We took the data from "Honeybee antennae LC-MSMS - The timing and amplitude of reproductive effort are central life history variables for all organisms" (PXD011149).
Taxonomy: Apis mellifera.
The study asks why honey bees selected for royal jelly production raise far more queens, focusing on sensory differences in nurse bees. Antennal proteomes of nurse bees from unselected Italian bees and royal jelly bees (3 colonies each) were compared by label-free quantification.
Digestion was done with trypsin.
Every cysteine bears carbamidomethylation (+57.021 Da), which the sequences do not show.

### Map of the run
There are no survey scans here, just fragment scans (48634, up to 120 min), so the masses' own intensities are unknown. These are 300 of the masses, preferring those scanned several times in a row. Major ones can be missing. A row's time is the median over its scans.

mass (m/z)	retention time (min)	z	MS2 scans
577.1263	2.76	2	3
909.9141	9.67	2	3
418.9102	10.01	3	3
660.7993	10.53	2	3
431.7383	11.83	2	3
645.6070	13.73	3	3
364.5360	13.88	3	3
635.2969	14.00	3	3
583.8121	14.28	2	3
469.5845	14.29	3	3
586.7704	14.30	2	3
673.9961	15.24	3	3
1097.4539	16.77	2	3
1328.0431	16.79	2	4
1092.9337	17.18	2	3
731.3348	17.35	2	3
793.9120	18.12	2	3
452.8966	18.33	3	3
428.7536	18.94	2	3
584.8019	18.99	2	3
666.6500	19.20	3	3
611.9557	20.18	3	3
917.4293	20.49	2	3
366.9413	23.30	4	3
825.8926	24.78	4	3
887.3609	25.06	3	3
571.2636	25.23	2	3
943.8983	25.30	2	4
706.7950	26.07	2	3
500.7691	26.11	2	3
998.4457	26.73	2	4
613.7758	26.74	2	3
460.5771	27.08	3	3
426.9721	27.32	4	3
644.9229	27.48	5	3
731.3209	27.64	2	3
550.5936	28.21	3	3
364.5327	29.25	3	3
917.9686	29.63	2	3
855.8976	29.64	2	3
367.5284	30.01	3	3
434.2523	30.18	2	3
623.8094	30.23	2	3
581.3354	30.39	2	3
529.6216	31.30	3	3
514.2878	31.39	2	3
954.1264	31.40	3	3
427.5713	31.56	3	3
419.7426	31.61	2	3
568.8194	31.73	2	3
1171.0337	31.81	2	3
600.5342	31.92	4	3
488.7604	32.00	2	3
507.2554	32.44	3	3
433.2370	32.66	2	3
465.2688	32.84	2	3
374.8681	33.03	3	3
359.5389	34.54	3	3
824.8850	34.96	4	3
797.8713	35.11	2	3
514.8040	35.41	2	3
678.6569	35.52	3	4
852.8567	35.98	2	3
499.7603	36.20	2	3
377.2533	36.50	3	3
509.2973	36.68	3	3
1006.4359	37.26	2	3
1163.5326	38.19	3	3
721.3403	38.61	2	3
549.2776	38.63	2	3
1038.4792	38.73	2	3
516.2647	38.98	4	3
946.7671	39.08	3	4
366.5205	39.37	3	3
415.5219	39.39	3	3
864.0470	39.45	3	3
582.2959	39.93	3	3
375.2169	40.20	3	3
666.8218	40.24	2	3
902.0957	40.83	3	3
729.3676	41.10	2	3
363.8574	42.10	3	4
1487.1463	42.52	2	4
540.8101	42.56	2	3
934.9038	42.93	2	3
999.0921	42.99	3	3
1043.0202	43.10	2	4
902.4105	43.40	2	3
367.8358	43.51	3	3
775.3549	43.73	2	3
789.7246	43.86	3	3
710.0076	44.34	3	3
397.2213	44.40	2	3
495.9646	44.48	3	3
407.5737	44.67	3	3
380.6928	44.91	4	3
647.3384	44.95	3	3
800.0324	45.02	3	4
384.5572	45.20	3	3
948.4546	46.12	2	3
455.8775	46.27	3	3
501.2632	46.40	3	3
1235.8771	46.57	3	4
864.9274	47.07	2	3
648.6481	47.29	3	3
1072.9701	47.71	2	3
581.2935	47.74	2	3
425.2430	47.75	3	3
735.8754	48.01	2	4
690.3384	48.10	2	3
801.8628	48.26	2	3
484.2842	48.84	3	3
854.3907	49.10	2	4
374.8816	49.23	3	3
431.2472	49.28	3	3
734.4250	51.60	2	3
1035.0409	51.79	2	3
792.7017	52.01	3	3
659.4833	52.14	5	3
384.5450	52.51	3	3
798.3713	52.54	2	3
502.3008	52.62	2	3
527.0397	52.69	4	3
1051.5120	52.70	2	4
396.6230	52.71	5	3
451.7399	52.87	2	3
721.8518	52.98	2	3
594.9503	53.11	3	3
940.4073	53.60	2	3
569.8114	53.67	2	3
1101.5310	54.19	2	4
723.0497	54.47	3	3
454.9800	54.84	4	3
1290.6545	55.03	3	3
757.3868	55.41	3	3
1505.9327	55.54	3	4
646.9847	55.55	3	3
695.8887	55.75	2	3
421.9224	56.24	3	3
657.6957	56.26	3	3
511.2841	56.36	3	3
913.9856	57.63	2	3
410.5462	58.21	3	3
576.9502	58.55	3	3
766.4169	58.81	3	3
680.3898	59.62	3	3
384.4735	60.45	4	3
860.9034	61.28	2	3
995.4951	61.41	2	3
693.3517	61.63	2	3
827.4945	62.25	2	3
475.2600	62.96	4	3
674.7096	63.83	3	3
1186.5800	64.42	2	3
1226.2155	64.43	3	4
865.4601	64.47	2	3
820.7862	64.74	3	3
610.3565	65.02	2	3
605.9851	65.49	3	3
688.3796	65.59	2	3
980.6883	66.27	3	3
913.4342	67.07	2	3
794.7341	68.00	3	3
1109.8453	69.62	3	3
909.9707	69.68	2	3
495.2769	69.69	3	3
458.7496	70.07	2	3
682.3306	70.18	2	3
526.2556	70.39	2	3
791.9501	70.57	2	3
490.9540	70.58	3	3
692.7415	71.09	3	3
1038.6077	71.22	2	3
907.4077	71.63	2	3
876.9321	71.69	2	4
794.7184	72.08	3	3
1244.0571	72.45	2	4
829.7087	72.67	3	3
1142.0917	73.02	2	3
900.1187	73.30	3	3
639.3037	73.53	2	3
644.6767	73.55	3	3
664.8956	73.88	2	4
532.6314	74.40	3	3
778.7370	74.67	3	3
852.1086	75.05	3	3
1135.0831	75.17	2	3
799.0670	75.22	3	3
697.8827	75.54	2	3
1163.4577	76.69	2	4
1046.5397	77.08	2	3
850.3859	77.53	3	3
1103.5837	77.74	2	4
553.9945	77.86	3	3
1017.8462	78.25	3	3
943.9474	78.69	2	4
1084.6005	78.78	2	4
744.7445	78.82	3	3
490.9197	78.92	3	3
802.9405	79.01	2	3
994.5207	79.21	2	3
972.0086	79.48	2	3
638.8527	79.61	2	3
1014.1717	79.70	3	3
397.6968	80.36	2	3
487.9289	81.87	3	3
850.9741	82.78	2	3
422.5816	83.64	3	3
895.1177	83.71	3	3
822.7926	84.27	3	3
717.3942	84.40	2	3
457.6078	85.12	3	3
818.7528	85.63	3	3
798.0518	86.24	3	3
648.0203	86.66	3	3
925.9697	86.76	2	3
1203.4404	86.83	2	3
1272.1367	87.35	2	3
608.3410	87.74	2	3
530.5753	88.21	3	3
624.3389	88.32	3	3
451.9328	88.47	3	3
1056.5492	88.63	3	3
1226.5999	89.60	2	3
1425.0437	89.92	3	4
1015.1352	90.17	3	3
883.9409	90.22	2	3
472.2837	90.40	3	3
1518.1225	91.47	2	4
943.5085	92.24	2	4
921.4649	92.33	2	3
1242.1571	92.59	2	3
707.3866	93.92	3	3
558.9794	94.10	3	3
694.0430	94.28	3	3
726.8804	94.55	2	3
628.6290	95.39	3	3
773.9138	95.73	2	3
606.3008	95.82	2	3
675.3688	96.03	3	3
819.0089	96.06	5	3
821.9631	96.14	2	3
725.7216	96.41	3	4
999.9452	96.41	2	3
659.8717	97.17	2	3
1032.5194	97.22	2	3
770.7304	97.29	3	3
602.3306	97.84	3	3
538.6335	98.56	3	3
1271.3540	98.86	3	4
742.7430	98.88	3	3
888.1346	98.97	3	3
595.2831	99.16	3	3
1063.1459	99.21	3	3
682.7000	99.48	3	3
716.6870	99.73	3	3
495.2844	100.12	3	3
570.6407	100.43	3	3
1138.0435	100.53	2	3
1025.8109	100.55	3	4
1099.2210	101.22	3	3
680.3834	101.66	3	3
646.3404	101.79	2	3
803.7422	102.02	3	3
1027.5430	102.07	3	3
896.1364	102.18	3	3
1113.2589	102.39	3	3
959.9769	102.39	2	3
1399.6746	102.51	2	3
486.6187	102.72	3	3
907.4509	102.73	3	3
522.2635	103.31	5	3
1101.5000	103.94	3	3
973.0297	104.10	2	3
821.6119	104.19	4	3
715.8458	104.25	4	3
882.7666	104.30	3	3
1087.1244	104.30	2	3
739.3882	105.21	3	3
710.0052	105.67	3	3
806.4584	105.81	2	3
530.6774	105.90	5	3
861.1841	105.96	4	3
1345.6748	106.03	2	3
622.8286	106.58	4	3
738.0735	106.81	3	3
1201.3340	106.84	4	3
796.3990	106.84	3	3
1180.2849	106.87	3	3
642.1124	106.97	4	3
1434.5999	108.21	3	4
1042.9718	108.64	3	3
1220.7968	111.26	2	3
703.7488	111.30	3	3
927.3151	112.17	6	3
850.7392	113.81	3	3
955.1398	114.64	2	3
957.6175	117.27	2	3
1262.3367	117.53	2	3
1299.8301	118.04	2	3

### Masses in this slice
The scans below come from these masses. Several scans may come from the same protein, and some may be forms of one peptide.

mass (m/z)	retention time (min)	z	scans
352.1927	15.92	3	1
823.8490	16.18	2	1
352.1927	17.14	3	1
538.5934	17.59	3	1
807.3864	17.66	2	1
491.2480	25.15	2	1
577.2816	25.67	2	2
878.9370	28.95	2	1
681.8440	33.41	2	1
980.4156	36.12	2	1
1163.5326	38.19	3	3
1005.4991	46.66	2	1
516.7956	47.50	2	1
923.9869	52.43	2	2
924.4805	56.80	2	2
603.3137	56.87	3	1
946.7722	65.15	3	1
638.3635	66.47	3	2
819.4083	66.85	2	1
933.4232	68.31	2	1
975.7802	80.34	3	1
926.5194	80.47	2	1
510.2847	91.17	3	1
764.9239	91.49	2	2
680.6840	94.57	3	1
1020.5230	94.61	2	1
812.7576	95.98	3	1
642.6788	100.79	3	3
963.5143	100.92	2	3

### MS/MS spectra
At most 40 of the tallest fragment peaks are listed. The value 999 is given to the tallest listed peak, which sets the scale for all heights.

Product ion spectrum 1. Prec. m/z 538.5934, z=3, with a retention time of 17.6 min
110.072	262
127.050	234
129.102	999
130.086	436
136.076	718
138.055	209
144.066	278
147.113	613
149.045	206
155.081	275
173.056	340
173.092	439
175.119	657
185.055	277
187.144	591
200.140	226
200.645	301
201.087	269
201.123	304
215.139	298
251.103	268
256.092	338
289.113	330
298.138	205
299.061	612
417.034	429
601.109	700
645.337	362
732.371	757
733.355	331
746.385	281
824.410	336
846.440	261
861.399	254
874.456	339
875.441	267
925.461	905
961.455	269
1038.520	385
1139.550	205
Proposed sequence: DGGGTSTITADKDTFK 0.90
From: Protein lethal(2)essential for life (LOC724367, A0A7M7LI93)
Annotation:
* 129.102 = y1-H2O
* 130.086 = y1-NH3
* 147.113 = y1
* 173.056 = b2
* 824.410 = y7
* 861.399 = b10
* 925.461 = y8

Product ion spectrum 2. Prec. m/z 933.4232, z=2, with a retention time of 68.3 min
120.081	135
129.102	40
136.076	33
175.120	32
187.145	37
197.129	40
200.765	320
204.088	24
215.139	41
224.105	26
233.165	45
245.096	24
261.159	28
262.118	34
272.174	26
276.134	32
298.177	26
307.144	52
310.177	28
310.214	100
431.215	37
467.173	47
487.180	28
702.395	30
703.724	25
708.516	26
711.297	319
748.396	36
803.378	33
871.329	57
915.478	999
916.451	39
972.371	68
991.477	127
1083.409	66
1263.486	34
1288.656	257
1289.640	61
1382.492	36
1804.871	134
Proposed sequence: LTLFQYQTCPFCCK 0.99
From: Prostaglandin E synthase 2 isoform X1 (LOC726977, A0A7M7MPB1)
Annotation:
* 120.081 = imm(F)
* 129.102 = y1-H2O
* 136.076 = imm(Y)
* 187.145 = a2
* 197.129 = b2-H2O
* 215.139 = b2
* 307.144 = y2
* 310.214 = b3-H2O
* 467.173 = y3
* 711.297 = y5
* 748.396 = b6-H2O
* 871.329 = y6
* 972.371 = y7
* 1083.409 = y8-NH3
* 1263.486 = y9

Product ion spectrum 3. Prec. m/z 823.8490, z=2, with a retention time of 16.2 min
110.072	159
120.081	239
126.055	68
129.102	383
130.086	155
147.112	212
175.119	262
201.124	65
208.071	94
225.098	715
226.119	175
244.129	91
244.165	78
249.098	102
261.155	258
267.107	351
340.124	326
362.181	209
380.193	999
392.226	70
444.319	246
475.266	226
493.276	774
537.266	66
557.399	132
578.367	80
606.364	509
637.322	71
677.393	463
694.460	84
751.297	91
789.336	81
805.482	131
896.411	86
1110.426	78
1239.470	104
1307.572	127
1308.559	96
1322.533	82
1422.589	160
Proposed sequence: SHDGPQETEEEFNK 0.99
From: Cytochrome c oxidase subunit 5A, mitochondrial (408837, A0A7M7R4R1)
Annotation:
* 110.072 = imm(H)
* 120.081 = imm(F)
* 129.102 = y1-H2O
* 130.086 = y1-NH3
* 147.112 = y1
* 225.098 = b2
* 244.129 = y2-NH3
* 261.155 = y2
* 340.124 = b3
* 537.266 = y4
* 751.297 = b7
* 1110.426 = b10
* 1239.470 = b11
* 1307.572 = y11
* 1422.589 = y12

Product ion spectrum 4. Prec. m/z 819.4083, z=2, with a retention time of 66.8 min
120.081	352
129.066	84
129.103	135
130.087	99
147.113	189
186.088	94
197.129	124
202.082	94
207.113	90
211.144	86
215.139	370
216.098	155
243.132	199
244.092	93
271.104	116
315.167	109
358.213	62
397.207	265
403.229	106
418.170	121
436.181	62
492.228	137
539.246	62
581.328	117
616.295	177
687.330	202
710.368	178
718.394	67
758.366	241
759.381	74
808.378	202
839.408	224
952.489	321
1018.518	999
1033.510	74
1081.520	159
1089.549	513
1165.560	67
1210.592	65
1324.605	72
Proposed sequence: FSNSLAPIFEEAANK 0.90
From: Endoplasmic reticulum resident protein 44 isoform X1 (552191, A0A7M7RAP6)
Annotation:
* 120.081 = imm(F)
* 129.103 = y1-H2O
* 130.087 = y1-NH3
* 147.113 = y1
* 186.088 = int(AN)
* 202.082 = int(SN)
* 207.113 = a2
* 211.144 = int(PI)
* 315.167 = y3-NH3
* 358.213 = int(PIF)
* 403.229 = y4
* 418.170 = b4-H2O
* 436.181 = b4
* 616.295 = int(PIFEE)
* 687.330 = int(PIFEEA)
* 808.378 = y7
* 1018.518 = y9
* 1089.549 = y10

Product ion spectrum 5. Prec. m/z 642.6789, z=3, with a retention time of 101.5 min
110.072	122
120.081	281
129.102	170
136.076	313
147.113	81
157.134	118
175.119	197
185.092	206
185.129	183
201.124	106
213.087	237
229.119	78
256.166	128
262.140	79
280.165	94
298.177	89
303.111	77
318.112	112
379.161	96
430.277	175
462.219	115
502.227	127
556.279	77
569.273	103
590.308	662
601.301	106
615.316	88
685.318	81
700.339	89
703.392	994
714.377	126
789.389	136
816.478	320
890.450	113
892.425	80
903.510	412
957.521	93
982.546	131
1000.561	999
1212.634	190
Proposed sequence: LAAMDLVPDPSIICAALR 0.99
From: Cytochrome c oxidase subunit 5A, mitochondrial (408837, A0A7M7R4R1)
Annotation:
* 157.134 = a2
* 175.119 = y1
* 185.092 = int(PS)
* 185.129 = b2
* 201.124 = int(SI)
* 213.087 = int(PD)
* 229.119 = int(DL)
* 256.166 = b3
* 280.165 = int(PSI-H2O)
* 298.177 = int(PSI)
* 303.111 = int(CAA)
* 318.112 = int(AMD)
* 430.277 = y4
* 502.227 = b5
* 590.308 = y5
* 615.316 = b6
* 703.392 = y6
* 816.478 = y7
* 903.510 = y8
* 982.546 = y9-H2O
* 1000.561 = y9
* 1212.634 = y11

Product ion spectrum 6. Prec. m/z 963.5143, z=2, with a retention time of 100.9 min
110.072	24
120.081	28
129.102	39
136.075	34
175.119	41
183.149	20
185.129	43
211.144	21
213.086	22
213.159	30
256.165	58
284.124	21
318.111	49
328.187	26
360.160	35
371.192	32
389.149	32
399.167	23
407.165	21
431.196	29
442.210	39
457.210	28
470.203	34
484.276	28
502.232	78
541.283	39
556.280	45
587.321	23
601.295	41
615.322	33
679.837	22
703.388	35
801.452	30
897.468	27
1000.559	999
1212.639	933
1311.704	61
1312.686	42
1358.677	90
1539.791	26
Same neutral mass as scan 5, in a different charge state. The peaks in common include that scan's b2, b3, b5, b6, y1, y6, y9 and y11.
Proposed sequence: LAAMDLVPDPSIICAALR 0.99
From: Cytochrome c oxidase subunit 5A, mitochondrial (408837, A0A7M7R4R1)
Annotation:
* 175.119 = y1
* 185.129 = b2
* 213.086 = int(PD)
* 213.159 = int(LV)
* 256.165 = b3
* 318.111 = int(AMD)
* 328.187 = int(DLV)
* 360.160 = int(MDL)
* 389.149 = int(AAMD)
* 431.196 = int(AMDL)
* 502.232 = b5
* 587.321 = a6
* 615.322 = b6
* 703.388 = y6
* 1000.559 = y9
* 1212.639 = y11
* 1311.704 = y12

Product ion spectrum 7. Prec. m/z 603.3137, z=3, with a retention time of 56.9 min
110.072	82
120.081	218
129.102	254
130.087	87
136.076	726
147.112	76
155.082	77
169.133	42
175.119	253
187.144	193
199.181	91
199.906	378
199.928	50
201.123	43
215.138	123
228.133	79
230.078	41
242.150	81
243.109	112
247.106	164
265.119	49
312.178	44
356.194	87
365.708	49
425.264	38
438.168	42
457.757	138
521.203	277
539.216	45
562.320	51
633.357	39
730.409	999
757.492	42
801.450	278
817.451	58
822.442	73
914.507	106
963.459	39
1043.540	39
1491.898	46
Proposed sequence: [Gln->pyro-Glu]-QYYTLLNQAPAHLHR 0.99
From: Ras GTPase-activating protein-binding protein 2 (551602, A0A7M7R9S3)
Annotation:
* 110.072 = imm(H)
* 136.076 = imm(Y)
* 175.119 = y1
* 187.144 = int(TL-CO)
* 215.138 = int(TL)
* 228.133 = int(LN)
* 243.109 = int(NQ)
* 247.106 = a2
* 265.119 = int(YT)
* 312.178 = y2
* 356.194 = int(LNQ)
* 365.708 = y6^2
* 425.264 = y3
* 438.168 = b3
* 521.203 = b4-H2O
* 539.216 = b4
* 562.320 = y4
* 633.357 = y5
* 730.409 = y6
* 801.450 = y7
* 1043.540 = y9

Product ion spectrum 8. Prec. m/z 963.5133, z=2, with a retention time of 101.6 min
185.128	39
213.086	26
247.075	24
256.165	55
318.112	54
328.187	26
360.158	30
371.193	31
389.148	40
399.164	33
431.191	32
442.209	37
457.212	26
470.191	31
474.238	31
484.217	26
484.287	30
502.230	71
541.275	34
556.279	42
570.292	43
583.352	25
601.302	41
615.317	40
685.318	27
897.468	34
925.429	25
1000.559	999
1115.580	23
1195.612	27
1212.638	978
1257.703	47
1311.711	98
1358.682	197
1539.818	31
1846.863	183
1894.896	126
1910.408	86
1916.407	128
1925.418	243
Same precursor as scan 6. The peaks in common include scan 6's b2, b3, b5, b6, y9, y11 and y12.
Proposed sequence: LAAMDLVPDPSIICAALR 0.90
From: Cytochrome c oxidase subunit 5A, mitochondrial (408837, A0A7M7R4R1)
Annotation:
* 185.128 = b2
* 213.086 = int(PD)
* 247.075 = int(MD)
* 256.165 = b3
* 318.112 = int(AMD)
* 328.187 = int(DLV)
* 360.158 = int(MDL)
* 389.148 = int(AAMD)
* 474.238 = a5
* 484.217 = b5-H2O
* 502.230 = b5
* 615.317 = b6
* 1000.559 = y9
* 1115.580 = y10
* 1195.612 = y11-NH3
* 1212.638 = y11
* 1311.711 = y12
* 1539.818 = y14

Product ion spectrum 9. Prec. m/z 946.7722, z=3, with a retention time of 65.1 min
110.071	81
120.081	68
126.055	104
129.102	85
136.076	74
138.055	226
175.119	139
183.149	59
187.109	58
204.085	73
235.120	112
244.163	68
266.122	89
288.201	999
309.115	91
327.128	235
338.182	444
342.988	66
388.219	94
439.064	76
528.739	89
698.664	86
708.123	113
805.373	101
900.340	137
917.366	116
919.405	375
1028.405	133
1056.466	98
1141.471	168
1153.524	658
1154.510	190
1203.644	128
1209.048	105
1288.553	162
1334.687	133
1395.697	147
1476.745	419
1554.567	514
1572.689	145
Proposed sequence: [Gln->pyro-Glu]-QSQYSDAHQLFLGNLPHNASEDDLR 0.99
From: Ras GTPase-activating protein-binding protein 2 (551602, A0A7M7R9S3)
Annotation:
* 110.071 = imm(H)
* 120.081 = imm(F)
* 136.076 = imm(Y)
* 175.119 = y1
* 235.120 = int(PH)
* 266.122 = int(HQ)
* 288.201 = y2
* 309.115 = b3-H2O
* 327.128 = b3
* 528.739 = y9^2
* 805.373 = y7
* 900.340 = b8
* 919.405 = y8
* 1028.405 = b9
* 1056.466 = y9
* 1141.471 = b10
* 1153.524 = y10
* 1288.553 = b11
* 1572.689 = b14

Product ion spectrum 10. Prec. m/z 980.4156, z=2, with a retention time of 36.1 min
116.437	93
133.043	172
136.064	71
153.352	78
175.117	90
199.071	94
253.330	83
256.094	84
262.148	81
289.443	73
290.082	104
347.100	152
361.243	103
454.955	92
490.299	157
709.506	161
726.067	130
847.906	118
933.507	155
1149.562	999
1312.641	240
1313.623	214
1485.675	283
Proposed sequence: ADCEGDYSEENSILTTR 0.90
From: Protein PBDC1 (550854, A0A7M7R715)
Annotation:
* 133.043 = imm(C(cam))
* 175.117 = y1
* 290.082 = int(CE)
* 347.100 = b3
* 490.299 = y4
* 933.507 = y8
* 1149.562 = y10
* 1312.641 = y11

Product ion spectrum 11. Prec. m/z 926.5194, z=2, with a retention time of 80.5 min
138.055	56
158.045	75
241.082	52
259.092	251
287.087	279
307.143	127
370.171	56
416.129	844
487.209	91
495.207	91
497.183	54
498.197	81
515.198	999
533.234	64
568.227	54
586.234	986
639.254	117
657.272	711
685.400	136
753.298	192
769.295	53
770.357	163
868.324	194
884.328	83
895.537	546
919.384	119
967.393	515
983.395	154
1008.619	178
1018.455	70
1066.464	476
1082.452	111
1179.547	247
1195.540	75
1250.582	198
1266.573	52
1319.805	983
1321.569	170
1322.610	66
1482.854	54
Proposed sequence: GPTNYPTLLPIPVSINR 0.90
From: Sortilin-related receptor (408987, A0A7M7H280)
Annotation:
* 370.171 = b4
* 533.234 = b5
* 685.400 = y6
* 895.537 = y8
* 1008.619 = y9
* 1319.805 = y12
* 1482.854 = y13

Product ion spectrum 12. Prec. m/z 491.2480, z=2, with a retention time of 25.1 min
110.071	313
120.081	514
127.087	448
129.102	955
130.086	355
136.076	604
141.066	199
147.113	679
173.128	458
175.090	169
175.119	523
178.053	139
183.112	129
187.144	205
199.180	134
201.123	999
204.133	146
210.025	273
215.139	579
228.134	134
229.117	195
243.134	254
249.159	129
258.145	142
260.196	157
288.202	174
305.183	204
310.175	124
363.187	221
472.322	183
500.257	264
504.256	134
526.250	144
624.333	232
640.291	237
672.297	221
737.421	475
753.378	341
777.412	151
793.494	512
Proposed sequence: DLLNYSEK 0.99
From: ADP-dependent glucokinase (413336, A0A7M7R6E5)
Annotation:
* 129.102 = y1-H2O
* 130.086 = y1-NH3
* 136.076 = imm(Y)
* 147.113 = y1
* 201.123 = a2
* 229.117 = b2
* 258.145 = y2-H2O
* 363.187 = y3
* 526.250 = y4
* 640.291 = y5
* 753.378 = y6

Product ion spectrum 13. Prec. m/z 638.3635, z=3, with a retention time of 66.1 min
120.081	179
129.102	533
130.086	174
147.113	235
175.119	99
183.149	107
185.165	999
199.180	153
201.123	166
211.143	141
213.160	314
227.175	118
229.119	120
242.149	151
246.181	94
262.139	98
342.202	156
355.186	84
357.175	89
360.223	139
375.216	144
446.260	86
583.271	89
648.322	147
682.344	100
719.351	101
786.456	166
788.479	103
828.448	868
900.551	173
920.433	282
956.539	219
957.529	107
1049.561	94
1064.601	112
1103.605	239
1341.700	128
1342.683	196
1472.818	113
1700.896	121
Proposed sequence: VILDIQQFKPEEINVK 0.99
From: Protein lethal(2)essential for life (LOC724367, A0A7M7LI93)
Annotation:
* 120.081 = imm(F)
* 129.102 = y1-H2O
* 130.086 = y1-NH3
* 147.113 = y1
* 185.165 = a2
* 199.180 = int(IL-CO)
* 201.123 = int(LD-CO)
* 213.160 = b2
* 227.175 = int(IL)
* 229.119 = int(LD)
* 242.149 = int(IQ)
* 246.181 = y2
* 342.202 = int(ILD)
* 357.175 = int(DIQ)
* 360.223 = y3
* 583.271 = int(PEEIN)
* 682.344 = int(PEEINV)
* 828.448 = y7
* 956.539 = y8
* 957.529 = b8
* 1103.605 = y9
* 1341.700 = y11-H2O
* 1342.683 = y11-NH3
* 1472.818 = y12
* 1700.896 = y14

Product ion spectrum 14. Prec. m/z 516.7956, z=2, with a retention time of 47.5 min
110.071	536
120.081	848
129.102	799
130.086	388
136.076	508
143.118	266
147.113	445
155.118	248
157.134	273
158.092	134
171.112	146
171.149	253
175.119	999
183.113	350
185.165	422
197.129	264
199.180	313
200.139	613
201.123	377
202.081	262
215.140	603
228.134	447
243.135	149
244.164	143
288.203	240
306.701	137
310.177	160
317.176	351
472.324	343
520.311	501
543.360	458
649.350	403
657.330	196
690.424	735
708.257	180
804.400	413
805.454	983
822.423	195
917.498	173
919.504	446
Proposed sequence: LNDFALAIR 0.99
From: Cytochrome c oxidase subunit 5A, mitochondrial (408837, A0A7M7R4R1)
Annotation:
* 120.081 = imm(F)
* 158.092 = y1-NH3
* 175.119 = y1
* 200.139 = a2
* 228.134 = b2
* 288.203 = y2
* 472.324 = y4
* 543.360 = y5
* 657.330 = b6-NH3
* 690.424 = y6
* 805.454 = y7
* 919.504 = y8

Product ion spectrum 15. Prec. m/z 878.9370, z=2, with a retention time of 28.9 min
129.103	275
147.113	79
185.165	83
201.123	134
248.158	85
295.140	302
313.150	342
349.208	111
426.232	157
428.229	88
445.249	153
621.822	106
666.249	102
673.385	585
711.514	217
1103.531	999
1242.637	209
Proposed sequence: DIPSQISNNDPNITTK 0.90
From: Sortilin-related receptor (408987, A0A7M7H280)
Annotation:
* 129.103 = y1-H2O
* 147.113 = y1
* 201.123 = a2
* 248.158 = y2
* 295.140 = int(PSQ-H2O)
* 313.150 = int(PSQ)
* 349.208 = y3
* 426.232 = int(IPSQ)
* 673.385 = y6
* 1103.531 = y10

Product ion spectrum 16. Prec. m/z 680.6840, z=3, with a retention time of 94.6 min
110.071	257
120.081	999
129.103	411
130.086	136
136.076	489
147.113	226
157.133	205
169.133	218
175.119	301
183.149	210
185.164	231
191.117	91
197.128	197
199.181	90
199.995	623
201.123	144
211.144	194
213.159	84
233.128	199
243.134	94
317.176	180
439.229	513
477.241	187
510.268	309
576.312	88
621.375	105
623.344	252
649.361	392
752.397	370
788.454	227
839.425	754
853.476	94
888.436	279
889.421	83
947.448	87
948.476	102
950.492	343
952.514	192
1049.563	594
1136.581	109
Proposed sequence: LVTEEGFQSPLSEIFSTR 0.99
From: Sortilin-related receptor (408987, A0A7M7H280)
Annotation:
* 120.081 = imm(F)
* 175.119 = y1
* 185.164 = a2
* 213.159 = b2
* 510.268 = y4
* 623.344 = y5
* 752.397 = y6
* 839.425 = y7
* 952.514 = y8
* 1049.563 = y9
* 1136.581 = y10

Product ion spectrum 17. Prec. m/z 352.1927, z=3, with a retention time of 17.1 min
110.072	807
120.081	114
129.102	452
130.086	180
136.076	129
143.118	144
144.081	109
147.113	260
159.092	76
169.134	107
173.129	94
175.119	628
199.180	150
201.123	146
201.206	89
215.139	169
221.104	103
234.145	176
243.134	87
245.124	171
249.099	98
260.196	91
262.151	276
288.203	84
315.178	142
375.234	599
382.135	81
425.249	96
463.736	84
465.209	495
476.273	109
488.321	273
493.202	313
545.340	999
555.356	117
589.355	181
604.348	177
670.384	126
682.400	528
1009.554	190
Proposed sequence: KDEHGLISR 0.99
From: Protein lethal(2)essential for life (LOC724367, A0A7M7LI93)
Annotation:
* 110.072 = imm(H)
* 173.129 = int(IS-CO)
* 175.119 = y1
* 201.123 = int(IS)
* 245.124 = y2-NH3
* 262.151 = y2
* 375.234 = y3
* 382.135 = int(DEH)
* 463.736 = y8^2
* 488.321 = y4
* 493.202 = b4-NH3
* 545.340 = y5
* 682.400 = y6

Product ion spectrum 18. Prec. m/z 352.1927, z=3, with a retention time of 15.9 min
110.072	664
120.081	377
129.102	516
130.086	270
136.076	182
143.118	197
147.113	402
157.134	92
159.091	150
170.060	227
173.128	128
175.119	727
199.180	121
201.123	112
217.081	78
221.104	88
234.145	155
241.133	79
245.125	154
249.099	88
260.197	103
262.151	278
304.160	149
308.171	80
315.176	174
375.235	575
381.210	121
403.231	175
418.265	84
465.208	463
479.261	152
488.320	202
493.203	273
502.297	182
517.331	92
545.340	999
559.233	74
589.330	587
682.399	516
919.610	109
The same precursor as scan 17. Recurring here: scan 17's y1, y2, y3, y4, y5 and y6.
Proposed sequence: KDEHGLISR 0.99
From: Protein lethal(2)essential for life (LOC724367, A0A7M7LI93)
Annotation:
* 110.072 = imm(H)
* 173.128 = int(IS-CO)
* 175.119 = y1
* 201.123 = int(IS)
* 245.125 = y2-NH3
* 262.151 = y2
* 308.171 = int(HGL)
* 375.235 = y3
* 488.320 = y4
* 493.203 = b4-NH3
* 545.340 = y5
* 682.399 = y6

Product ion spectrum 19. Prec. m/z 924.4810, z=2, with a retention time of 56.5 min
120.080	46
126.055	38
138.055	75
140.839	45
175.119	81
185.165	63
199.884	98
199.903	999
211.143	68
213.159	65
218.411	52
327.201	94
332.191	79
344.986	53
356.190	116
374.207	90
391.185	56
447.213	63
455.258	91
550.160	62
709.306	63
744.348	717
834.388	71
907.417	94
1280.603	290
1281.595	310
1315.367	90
Proposed sequence: VLQNLPIYYPAEN[Deamidated]GQK 0.90
From: Ras GTPase-activating protein-binding protein 2 (551602, A0A7M7R9S3)
Annotation:
* 185.165 = a2
* 213.159 = b2
* 332.191 = y3
* 356.190 = int(LQN)
* 374.207 = int(PIY)
* 447.213 = y4
* 455.258 = b4
* 744.348 = y7
* 907.417 = y8
* 1280.603 = y11
* 1281.595 = y11 iso1

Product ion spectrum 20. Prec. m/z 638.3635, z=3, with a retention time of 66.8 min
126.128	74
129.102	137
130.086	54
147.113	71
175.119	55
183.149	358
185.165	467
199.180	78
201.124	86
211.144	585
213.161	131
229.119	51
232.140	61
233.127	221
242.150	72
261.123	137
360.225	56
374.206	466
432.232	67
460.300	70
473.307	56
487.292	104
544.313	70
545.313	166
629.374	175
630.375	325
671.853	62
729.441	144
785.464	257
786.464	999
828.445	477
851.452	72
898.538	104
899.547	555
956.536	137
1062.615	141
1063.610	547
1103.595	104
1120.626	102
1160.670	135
The same precursor as scan 13. Shared peaks include scan 13's b2, y1, y3, y7, y8 and y9.
Proposed sequence: VILDIQQFKPEEINVK 0.90
From: Protein lethal(2)essential for life (LOC724367, A0A7M7LI93)
Annotation:
* 129.102 = y1-H2O
* 130.086 = y1-NH3
* 147.113 = y1
* 185.165 = a2
* 213.161 = b2
* 360.225 = y3
* 473.307 = y4
* 671.853 = y11-NH3^2
* 828.445 = y7
* 956.536 = y8
* 1103.595 = y9

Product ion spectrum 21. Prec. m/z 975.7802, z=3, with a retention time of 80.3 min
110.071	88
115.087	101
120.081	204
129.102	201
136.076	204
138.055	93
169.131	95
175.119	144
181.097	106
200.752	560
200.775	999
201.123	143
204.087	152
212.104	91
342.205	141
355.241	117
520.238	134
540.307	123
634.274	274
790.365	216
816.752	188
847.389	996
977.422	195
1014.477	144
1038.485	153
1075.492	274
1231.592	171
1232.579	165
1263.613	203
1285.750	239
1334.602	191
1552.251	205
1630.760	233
Proposed sequence: YQDLIFPDEEETDVGVVEGGVGESGER 0.90
From: Ras GTPase-activating protein-binding protein 2 (551602, A0A7M7R9S3)
Annotation:
* 120.081 = imm(F)
* 136.076 = imm(Y)
* 175.119 = y1
* 181.097 = y3^2
* 520.238 = b4
* 634.274 = y6
* 790.365 = y8
* 847.389 = y9
* 1075.492 = y11
* 1231.592 = y13

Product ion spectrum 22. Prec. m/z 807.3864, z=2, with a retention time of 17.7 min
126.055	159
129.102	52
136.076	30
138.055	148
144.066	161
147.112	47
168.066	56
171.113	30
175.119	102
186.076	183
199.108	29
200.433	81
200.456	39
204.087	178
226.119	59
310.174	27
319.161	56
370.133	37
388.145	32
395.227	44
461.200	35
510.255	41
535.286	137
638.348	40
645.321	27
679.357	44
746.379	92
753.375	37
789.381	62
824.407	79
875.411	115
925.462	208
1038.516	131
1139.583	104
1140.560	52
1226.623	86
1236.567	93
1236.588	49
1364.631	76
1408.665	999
The same neutral mass as scan 1, at another charge and at about the same time. Recurring here: scan 1's y1, y7 and y8.
Proposed sequence: DGGGTSTITADKDTFK 0.99
From: Protein lethal(2)essential for life (LOC724367, A0A7M7LI93)
Annotation:
* 129.102 = y1-H2O
* 147.112 = y1
* 370.133 = b5-H2O
* 388.145 = b5
* 395.227 = y3
* 510.255 = y4
* 638.348 = y5
* 753.375 = y6
* 824.407 = y7
* 925.462 = y8
* 1139.583 = y10
* 1226.623 = y11

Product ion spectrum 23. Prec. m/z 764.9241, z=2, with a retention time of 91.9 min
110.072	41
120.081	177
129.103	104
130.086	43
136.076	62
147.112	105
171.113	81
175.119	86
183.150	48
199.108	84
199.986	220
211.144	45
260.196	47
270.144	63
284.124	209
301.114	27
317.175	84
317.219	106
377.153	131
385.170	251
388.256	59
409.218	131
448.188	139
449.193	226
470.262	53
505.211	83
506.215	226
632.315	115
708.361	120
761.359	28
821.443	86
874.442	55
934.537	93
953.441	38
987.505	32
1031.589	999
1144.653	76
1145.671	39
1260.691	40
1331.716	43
Proposed sequence: TPADLPLIAIDSFR 0.99
From: Endoplasmic reticulum resident protein 44 isoform X1 (552191, A0A7M7RAP6)
Annotation:
* 120.081 = imm(F)
* 171.113 = a2
* 175.119 = y1
* 183.150 = int(LP-CO)
* 199.108 = b2
* 211.144 = int(LP)
* 270.144 = b3
* 284.124 = int(PAD)
* 385.170 = b4
* 409.218 = y3
* 708.361 = y6
* 821.443 = y7
* 934.537 = y8
* 1031.589 = y9
* 1144.653 = y10

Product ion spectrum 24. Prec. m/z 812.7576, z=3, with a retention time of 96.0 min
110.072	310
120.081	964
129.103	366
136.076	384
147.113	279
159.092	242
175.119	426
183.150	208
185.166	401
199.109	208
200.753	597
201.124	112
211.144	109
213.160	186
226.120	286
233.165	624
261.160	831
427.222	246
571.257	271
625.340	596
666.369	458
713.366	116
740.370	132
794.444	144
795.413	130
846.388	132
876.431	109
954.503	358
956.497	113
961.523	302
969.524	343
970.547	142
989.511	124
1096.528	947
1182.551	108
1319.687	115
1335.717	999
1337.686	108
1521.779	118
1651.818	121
Proposed sequence: LFVEPTVEWPNGITIDHIAER 0.90
From: Sortilin-related receptor (408987, A0A7M7H280)
Annotation:
* 110.072 = imm(H)
* 120.081 = imm(F)
* 159.092 = imm(W)
* 175.119 = y1
* 199.109 = int(PT)
* 201.124 = int(TV)
* 233.165 = a2
* 261.160 = b2
* 427.222 = int(VEPT)
* 625.340 = y5
* 740.370 = y6
* 954.503 = y8
* 1335.717 = y12
* 1521.779 = y13

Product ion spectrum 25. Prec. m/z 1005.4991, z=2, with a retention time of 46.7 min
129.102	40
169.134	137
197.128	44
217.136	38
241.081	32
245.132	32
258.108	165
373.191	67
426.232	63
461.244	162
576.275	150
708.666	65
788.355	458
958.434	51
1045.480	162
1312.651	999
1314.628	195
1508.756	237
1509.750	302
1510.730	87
Proposed sequence: LMQEPVPGISAVPDDTNAR 0.90
From: Ubiquitin-conjugating enzyme E2 N (409386, A0A7M7R6W6)
Annotation:
* 169.134 = int(PV-CO)
* 197.128 = int(PV)
* 217.136 = a2
* 245.132 = b2
* 258.108 = int(QE)
* 373.191 = b3
* 426.232 = int(PGISA)
* 461.244 = y4
* 576.275 = y5
* 788.355 = y7
* 1312.651 = y13

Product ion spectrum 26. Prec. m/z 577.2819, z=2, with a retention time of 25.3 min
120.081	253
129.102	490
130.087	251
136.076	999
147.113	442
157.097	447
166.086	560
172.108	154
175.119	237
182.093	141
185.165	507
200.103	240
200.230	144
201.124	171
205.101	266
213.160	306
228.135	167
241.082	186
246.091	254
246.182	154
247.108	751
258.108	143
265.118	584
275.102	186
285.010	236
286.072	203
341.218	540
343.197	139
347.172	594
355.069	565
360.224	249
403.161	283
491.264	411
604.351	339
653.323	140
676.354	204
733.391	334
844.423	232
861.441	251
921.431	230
Proposed sequence: EYQELMNVK 0.99
From: Keratin, type II cytoskeletal 6B (KRT6B, P04259, Homo sapiens) (or a close relative), a common contaminant
Annotation:
* 129.102 = y1-H2O
* 130.087 = y1-NH3
* 136.076 = imm(Y)
* 147.113 = y1
* 246.182 = y2
* 265.118 = a2
* 275.102 = b2-H2O
* 343.197 = y3-NH3
* 360.224 = y3
* 403.161 = b3-H2O
* 491.264 = y4
* 604.351 = y5
* 733.391 = y6
* 844.423 = y7-NH3
* 861.441 = y7

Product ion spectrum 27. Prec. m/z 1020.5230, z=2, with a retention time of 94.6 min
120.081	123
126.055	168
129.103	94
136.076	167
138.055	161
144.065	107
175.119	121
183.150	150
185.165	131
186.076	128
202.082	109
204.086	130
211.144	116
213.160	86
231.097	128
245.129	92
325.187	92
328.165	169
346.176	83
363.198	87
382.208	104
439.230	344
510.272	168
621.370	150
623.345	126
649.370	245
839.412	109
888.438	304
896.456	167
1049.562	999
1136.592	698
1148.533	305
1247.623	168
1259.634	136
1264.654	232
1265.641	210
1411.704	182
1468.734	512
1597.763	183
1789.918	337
Same neutral mass as scan 16, in a different charge state and at about the same time. Shared peaks include scan 16's b2, y1, y4, y5, y7, y9 and y10.
Proposed sequence: LVTEEGFQSPLSEIFSTR 0.99
From: Sortilin-related receptor (408987, A0A7M7H280)
Annotation:
* 120.081 = imm(F)
* 175.119 = y1
* 183.150 = int(PL-CO)
* 185.165 = a2
* 211.144 = int(PL)
* 213.160 = b2
* 231.097 = int(TE)
* 346.176 = y3-NH3
* 363.198 = y3
* 510.272 = y4
* 623.345 = y5
* 839.412 = y7
* 1049.562 = y9
* 1136.592 = y10
* 1247.623 = y11-NH3
* 1264.654 = y11
* 1411.704 = y12
* 1468.734 = y13
* 1597.763 = y14

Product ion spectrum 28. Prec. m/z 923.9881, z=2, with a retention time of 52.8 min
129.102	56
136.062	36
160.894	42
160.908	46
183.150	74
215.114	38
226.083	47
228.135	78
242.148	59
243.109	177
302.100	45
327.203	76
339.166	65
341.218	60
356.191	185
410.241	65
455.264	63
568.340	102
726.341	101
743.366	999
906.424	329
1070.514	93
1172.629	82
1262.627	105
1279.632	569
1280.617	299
Relative to scan 19, this peptide measures about 0.99 Da lighter. The peaks in common include that scan's b4. Shifted by that mass: scan 19's y7 to 743.366, y8 to 906.424, y11 to 1279.632.
Proposed sequence: VLQNLPIYYPAENGQK 0.90
From: Ras GTPase-activating protein-binding protein 2 (551602, A0A7M7R9S3)
Annotation:
* 129.102 = y1-H2O
* 215.114 = int(QN-CO)
* 228.135 = int(NL)
* 242.148 = int(LQ)
* 243.109 = int(QN)
* 341.218 = b3
* 356.191 = int(LQN)
* 455.264 = b4
* 568.340 = b5
* 726.341 = y7-NH3
* 743.366 = y7
* 906.424 = y8
* 1262.627 = y11-NH3
* 1279.632 = y11

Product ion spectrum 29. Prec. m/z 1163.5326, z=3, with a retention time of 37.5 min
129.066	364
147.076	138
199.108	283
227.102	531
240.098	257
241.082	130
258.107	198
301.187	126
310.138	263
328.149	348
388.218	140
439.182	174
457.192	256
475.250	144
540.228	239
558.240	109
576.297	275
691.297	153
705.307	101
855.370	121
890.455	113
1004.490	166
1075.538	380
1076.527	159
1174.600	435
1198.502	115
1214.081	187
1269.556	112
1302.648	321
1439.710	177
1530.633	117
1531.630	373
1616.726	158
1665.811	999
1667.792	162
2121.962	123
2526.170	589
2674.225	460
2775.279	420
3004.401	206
Proposed sequence: EQPETETFTTSVQESEPEHQVANTNVTSSGPK 0.90
From: Ras GTPase-activating protein-binding protein 2 (551602, A0A7M7R9S3)
Annotation:
* 199.108 = int(PE-CO)
* 227.102 = int(PE)
* 240.098 = b2-H2O
* 241.082 = b2-NH3
* 258.107 = b2
* 301.187 = y3
* 310.138 = int(PET-H2O)
* 328.149 = int(PET)
* 388.218 = y4
* 457.192 = int(PETE)
* 475.250 = y5
* 558.240 = int(PETET)
* 576.297 = y6
* 705.307 = int(PETETF)
* 890.455 = y9
* 1004.490 = y10
* 1075.538 = y11
* 1174.600 = y12
* 1302.648 = y13
* 1439.710 = y14
* 1665.811 = y16
* 2121.962 = y20-NH3
* 2674.225 = y25
* 2775.279 = y26

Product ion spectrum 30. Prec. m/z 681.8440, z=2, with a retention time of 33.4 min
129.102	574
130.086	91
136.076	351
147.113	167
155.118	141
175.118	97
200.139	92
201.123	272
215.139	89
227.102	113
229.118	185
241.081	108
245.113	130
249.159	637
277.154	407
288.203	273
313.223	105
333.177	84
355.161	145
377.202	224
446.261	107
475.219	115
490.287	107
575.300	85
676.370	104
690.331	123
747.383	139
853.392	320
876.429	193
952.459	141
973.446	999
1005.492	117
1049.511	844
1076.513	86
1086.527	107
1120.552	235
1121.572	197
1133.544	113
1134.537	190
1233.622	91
Proposed sequence: YLLPEQVDEEK 0.90
From: Protein lethal(2)essential for life (LOC724367, A0A7M7LI93)
Annotation:
* 129.102 = y1-H2O
* 130.086 = y1-NH3
* 136.076 = imm(Y)
* 147.113 = y1
* 249.159 = a2
* 277.154 = b2
* 355.161 = int(PEQ)
* 973.446 = y8
* 1086.527 = y9
Looks chimeric with: KLAPVYDELGEK (2+, m/z 681.37): b3 313.223, y3 333.177, y4 446.261, y5 575.300, y6 690.331, y7 853.392, y8 952.459, y9 1049.511, y10 1120.552

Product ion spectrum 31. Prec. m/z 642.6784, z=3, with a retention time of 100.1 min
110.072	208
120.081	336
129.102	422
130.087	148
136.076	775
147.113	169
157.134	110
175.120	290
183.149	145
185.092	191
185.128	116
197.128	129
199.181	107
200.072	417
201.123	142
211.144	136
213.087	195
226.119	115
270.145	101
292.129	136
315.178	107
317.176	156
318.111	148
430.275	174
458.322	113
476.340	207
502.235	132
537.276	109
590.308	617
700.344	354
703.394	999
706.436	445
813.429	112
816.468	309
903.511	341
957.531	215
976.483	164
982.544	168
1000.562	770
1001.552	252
The same neutral mass as scan 6, at another charge. The peaks in common include scan 6's b2, b5, y1, y6 and y9.
Proposed sequence: LAAMDLVPDPSIICAALR 0.99
From: Cytochrome c oxidase subunit 5A, mitochondrial (408837, A0A7M7R4R1)
Annotation:
* 157.134 = a2
* 175.120 = y1
* 185.128 = b2
* 318.111 = int(AMD)
* 430.275 = y4
* 502.235 = b5
* 590.308 = y5
* 703.394 = y6
* 816.468 = y7
* 903.511 = y8
* 982.544 = y9-H2O
* 1000.562 = y9

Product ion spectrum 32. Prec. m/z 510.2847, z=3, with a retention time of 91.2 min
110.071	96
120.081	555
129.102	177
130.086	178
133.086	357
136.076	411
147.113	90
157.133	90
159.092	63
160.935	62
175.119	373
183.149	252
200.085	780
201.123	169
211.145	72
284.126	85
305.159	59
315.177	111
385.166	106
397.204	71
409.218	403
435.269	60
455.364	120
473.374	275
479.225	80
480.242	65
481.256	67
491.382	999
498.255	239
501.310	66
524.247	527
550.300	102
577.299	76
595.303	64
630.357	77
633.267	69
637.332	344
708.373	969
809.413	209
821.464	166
The same neutral mass as scan 23, in a different charge state. Recurring here: that scan's b4, y1, y3 and y6.
Proposed sequence: TPADLPLIAIDSFR 0.99
From: Endoplasmic reticulum resident protein 44 isoform X1 (552191, A0A7M7RAP6)
Annotation:
* 120.081 = imm(F)
* 175.119 = y1
* 183.149 = int(LP-CO)
* 211.145 = int(LP)
* 284.126 = int(PAD)
* 305.159 = y2-NH3
* 385.166 = b4
* 409.218 = y3
* 480.242 = b5-H2O
* 498.255 = b5
* 524.247 = y4
* 577.299 = b6-H2O
* 595.303 = b6
* 630.357 = y11^2
* 637.332 = y5
* 708.373 = y6
* 821.464 = b8

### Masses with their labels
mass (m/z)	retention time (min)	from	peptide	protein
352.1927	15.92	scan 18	KDEHGLISR	Protein lethal(2)essential for life (A0A7M7LI93)
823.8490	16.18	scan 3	SHDGPQETEEEFNK	Cytochrome c oxidase subunit 5A, mitochondrial (A0A7M7R4R1)
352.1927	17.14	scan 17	KDEHGLISR	Protein lethal(2)essential for life (A0A7M7LI93)
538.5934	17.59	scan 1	DGGGTSTITADKDTFK	Protein lethal(2)essential for life (A0A7M7LI93)
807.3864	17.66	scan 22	DGGGTSTITADKDTFK	Protein lethal(2)essential for life (A0A7M7LI93)
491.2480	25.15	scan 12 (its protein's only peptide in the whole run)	DLLNYSEK	ADP-dependent glucokinase (A0A7M7R6E5) (rests on one peptide)
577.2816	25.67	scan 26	EYQELMNVK	KRT6B of Homo sapiens (or a close relative), a contaminant
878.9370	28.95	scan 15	DIPSQISNNDPNITTK	Sortilin-related receptor (A0A7M7H280)
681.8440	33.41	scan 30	YLLPEQVDEEK	Protein lethal(2)essential for life (A0A7M7LI93)
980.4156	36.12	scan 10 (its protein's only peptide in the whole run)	ADCEGDYSEENSILTTR	Protein PBDC1 (A0A7M7R715) (rests on one peptide)
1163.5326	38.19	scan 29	EQPETETFTTSVQESEPEHQVANTNVTSSGPK	Ras GTPase-activating protein-binding protein 2 (A0A7M7R9S3)
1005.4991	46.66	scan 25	LMQEPVPGISAVPDDTNAR	Ubiquitin-conjugating enzyme E2 N (A0A7M7R6W6)
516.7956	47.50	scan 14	LNDFALAIR	Cytochrome c oxidase subunit 5A, mitochondrial (A0A7M7R4R1)
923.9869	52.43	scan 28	VLQNLPIYYPAENGQK	Ras GTPase-activating protein-binding protein 2 (A0A7M7R9S3)
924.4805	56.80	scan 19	VLQNLPIYYPAEN[Deamidated]GQK	Ras GTPase-activating protein-binding protein 2 (A0A7M7R9S3)
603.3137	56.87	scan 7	[Gln->pyro-Glu]-QYYTLLNQAPAHLHR	Ras GTPase-activating protein-binding protein 2 (A0A7M7R9S3)
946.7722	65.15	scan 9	[Gln->pyro-Glu]-QSQYSDAHQLFLGNLPHNASEDDLR	Ras GTPase-activating protein-binding protein 2 (A0A7M7R9S3)
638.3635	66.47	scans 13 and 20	VILDIQQFKPEEINVK	Protein lethal(2)essential for life (A0A7M7LI93)
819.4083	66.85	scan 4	FSNSLAPIFEEAANK	Endoplasmic reticulum resident protein 44 isoform X1 (A0A7M7RAP6)
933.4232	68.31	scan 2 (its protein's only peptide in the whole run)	LTLFQYQTCPFCCK	Prostaglandin E synthase 2 isoform X1 (A0A7M7MPB1) (rests on one peptide)
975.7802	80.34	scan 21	YQDLIFPDEEETDVGVVEGGVGESGER	Ras GTPase-activating protein-binding protein 2 (A0A7M7R9S3)
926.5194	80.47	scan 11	GPTNYPTLLPIPVSINR	Sortilin-related receptor (A0A7M7H280)
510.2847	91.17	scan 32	TPADLPLIAIDSFR	Endoplasmic reticulum resident protein 44 isoform X1 (A0A7M7RAP6)
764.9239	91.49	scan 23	TPADLPLIAIDSFR	Endoplasmic reticulum resident protein 44 isoform X1 (A0A7M7RAP6)
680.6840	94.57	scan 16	LVTEEGFQSPLSEIFSTR	Sortilin-related receptor (A0A7M7H280)
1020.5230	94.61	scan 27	LVTEEGFQSPLSEIFSTR	Sortilin-related receptor (A0A7M7H280)
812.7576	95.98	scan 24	LFVEPTVEWPNGITIDHIAER	Sortilin-related receptor (A0A7M7H280)
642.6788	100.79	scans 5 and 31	LAAMDLVPDPSIICAALR	Cytochrome c oxidase subunit 5A, mitochondrial (A0A7M7R4R1)
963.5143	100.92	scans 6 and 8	LAAMDLVPDPSIICAALR	Cytochrome c oxidase subunit 5A, mitochondrial (A0A7M7R4R1)

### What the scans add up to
- Scans 1, 13, 17, 18, 20, 22 and 30: 4 peptides of Protein lethal(2)essential for life (LOC724367, A0A7M7LI93). These scans cover residues 70-101, 117-125 and 131-141 of its 210 residues.
- Scans 3, 5, 6, 8, 14 and 31: 3 peptides of Cytochrome c oxidase subunit 5A, mitochondrial (408837, A0A7M7R4R1). These scans cover residues 31-44, 67-84 and 89-97 of its 152 residues.
- Scans 4, 23 and 32: 2 peptides of Endoplasmic reticulum resident protein 44 isoform X1 (552191, A0A7M7RAP6). These scans cover residues 63-77 and 336-349 of its 427 residues.
- Scans 7, 9, 19, 21, 28 and 29: 5 peptides of Ras GTPase-activating protein-binding protein 2 (551602, A0A7M7R9S3). These scans cover residues 19-33, 131-157, 305-336, 434-458 and 508-523 of its 614 residues.
- Scans 11, 15, 16, 24 and 27: 4 peptides of Sortilin-related receptor (408987, A0A7M7H280). These scans cover residues 73-88, 923-943, 1716-1732 and 2043-2060 of its 2153 residues.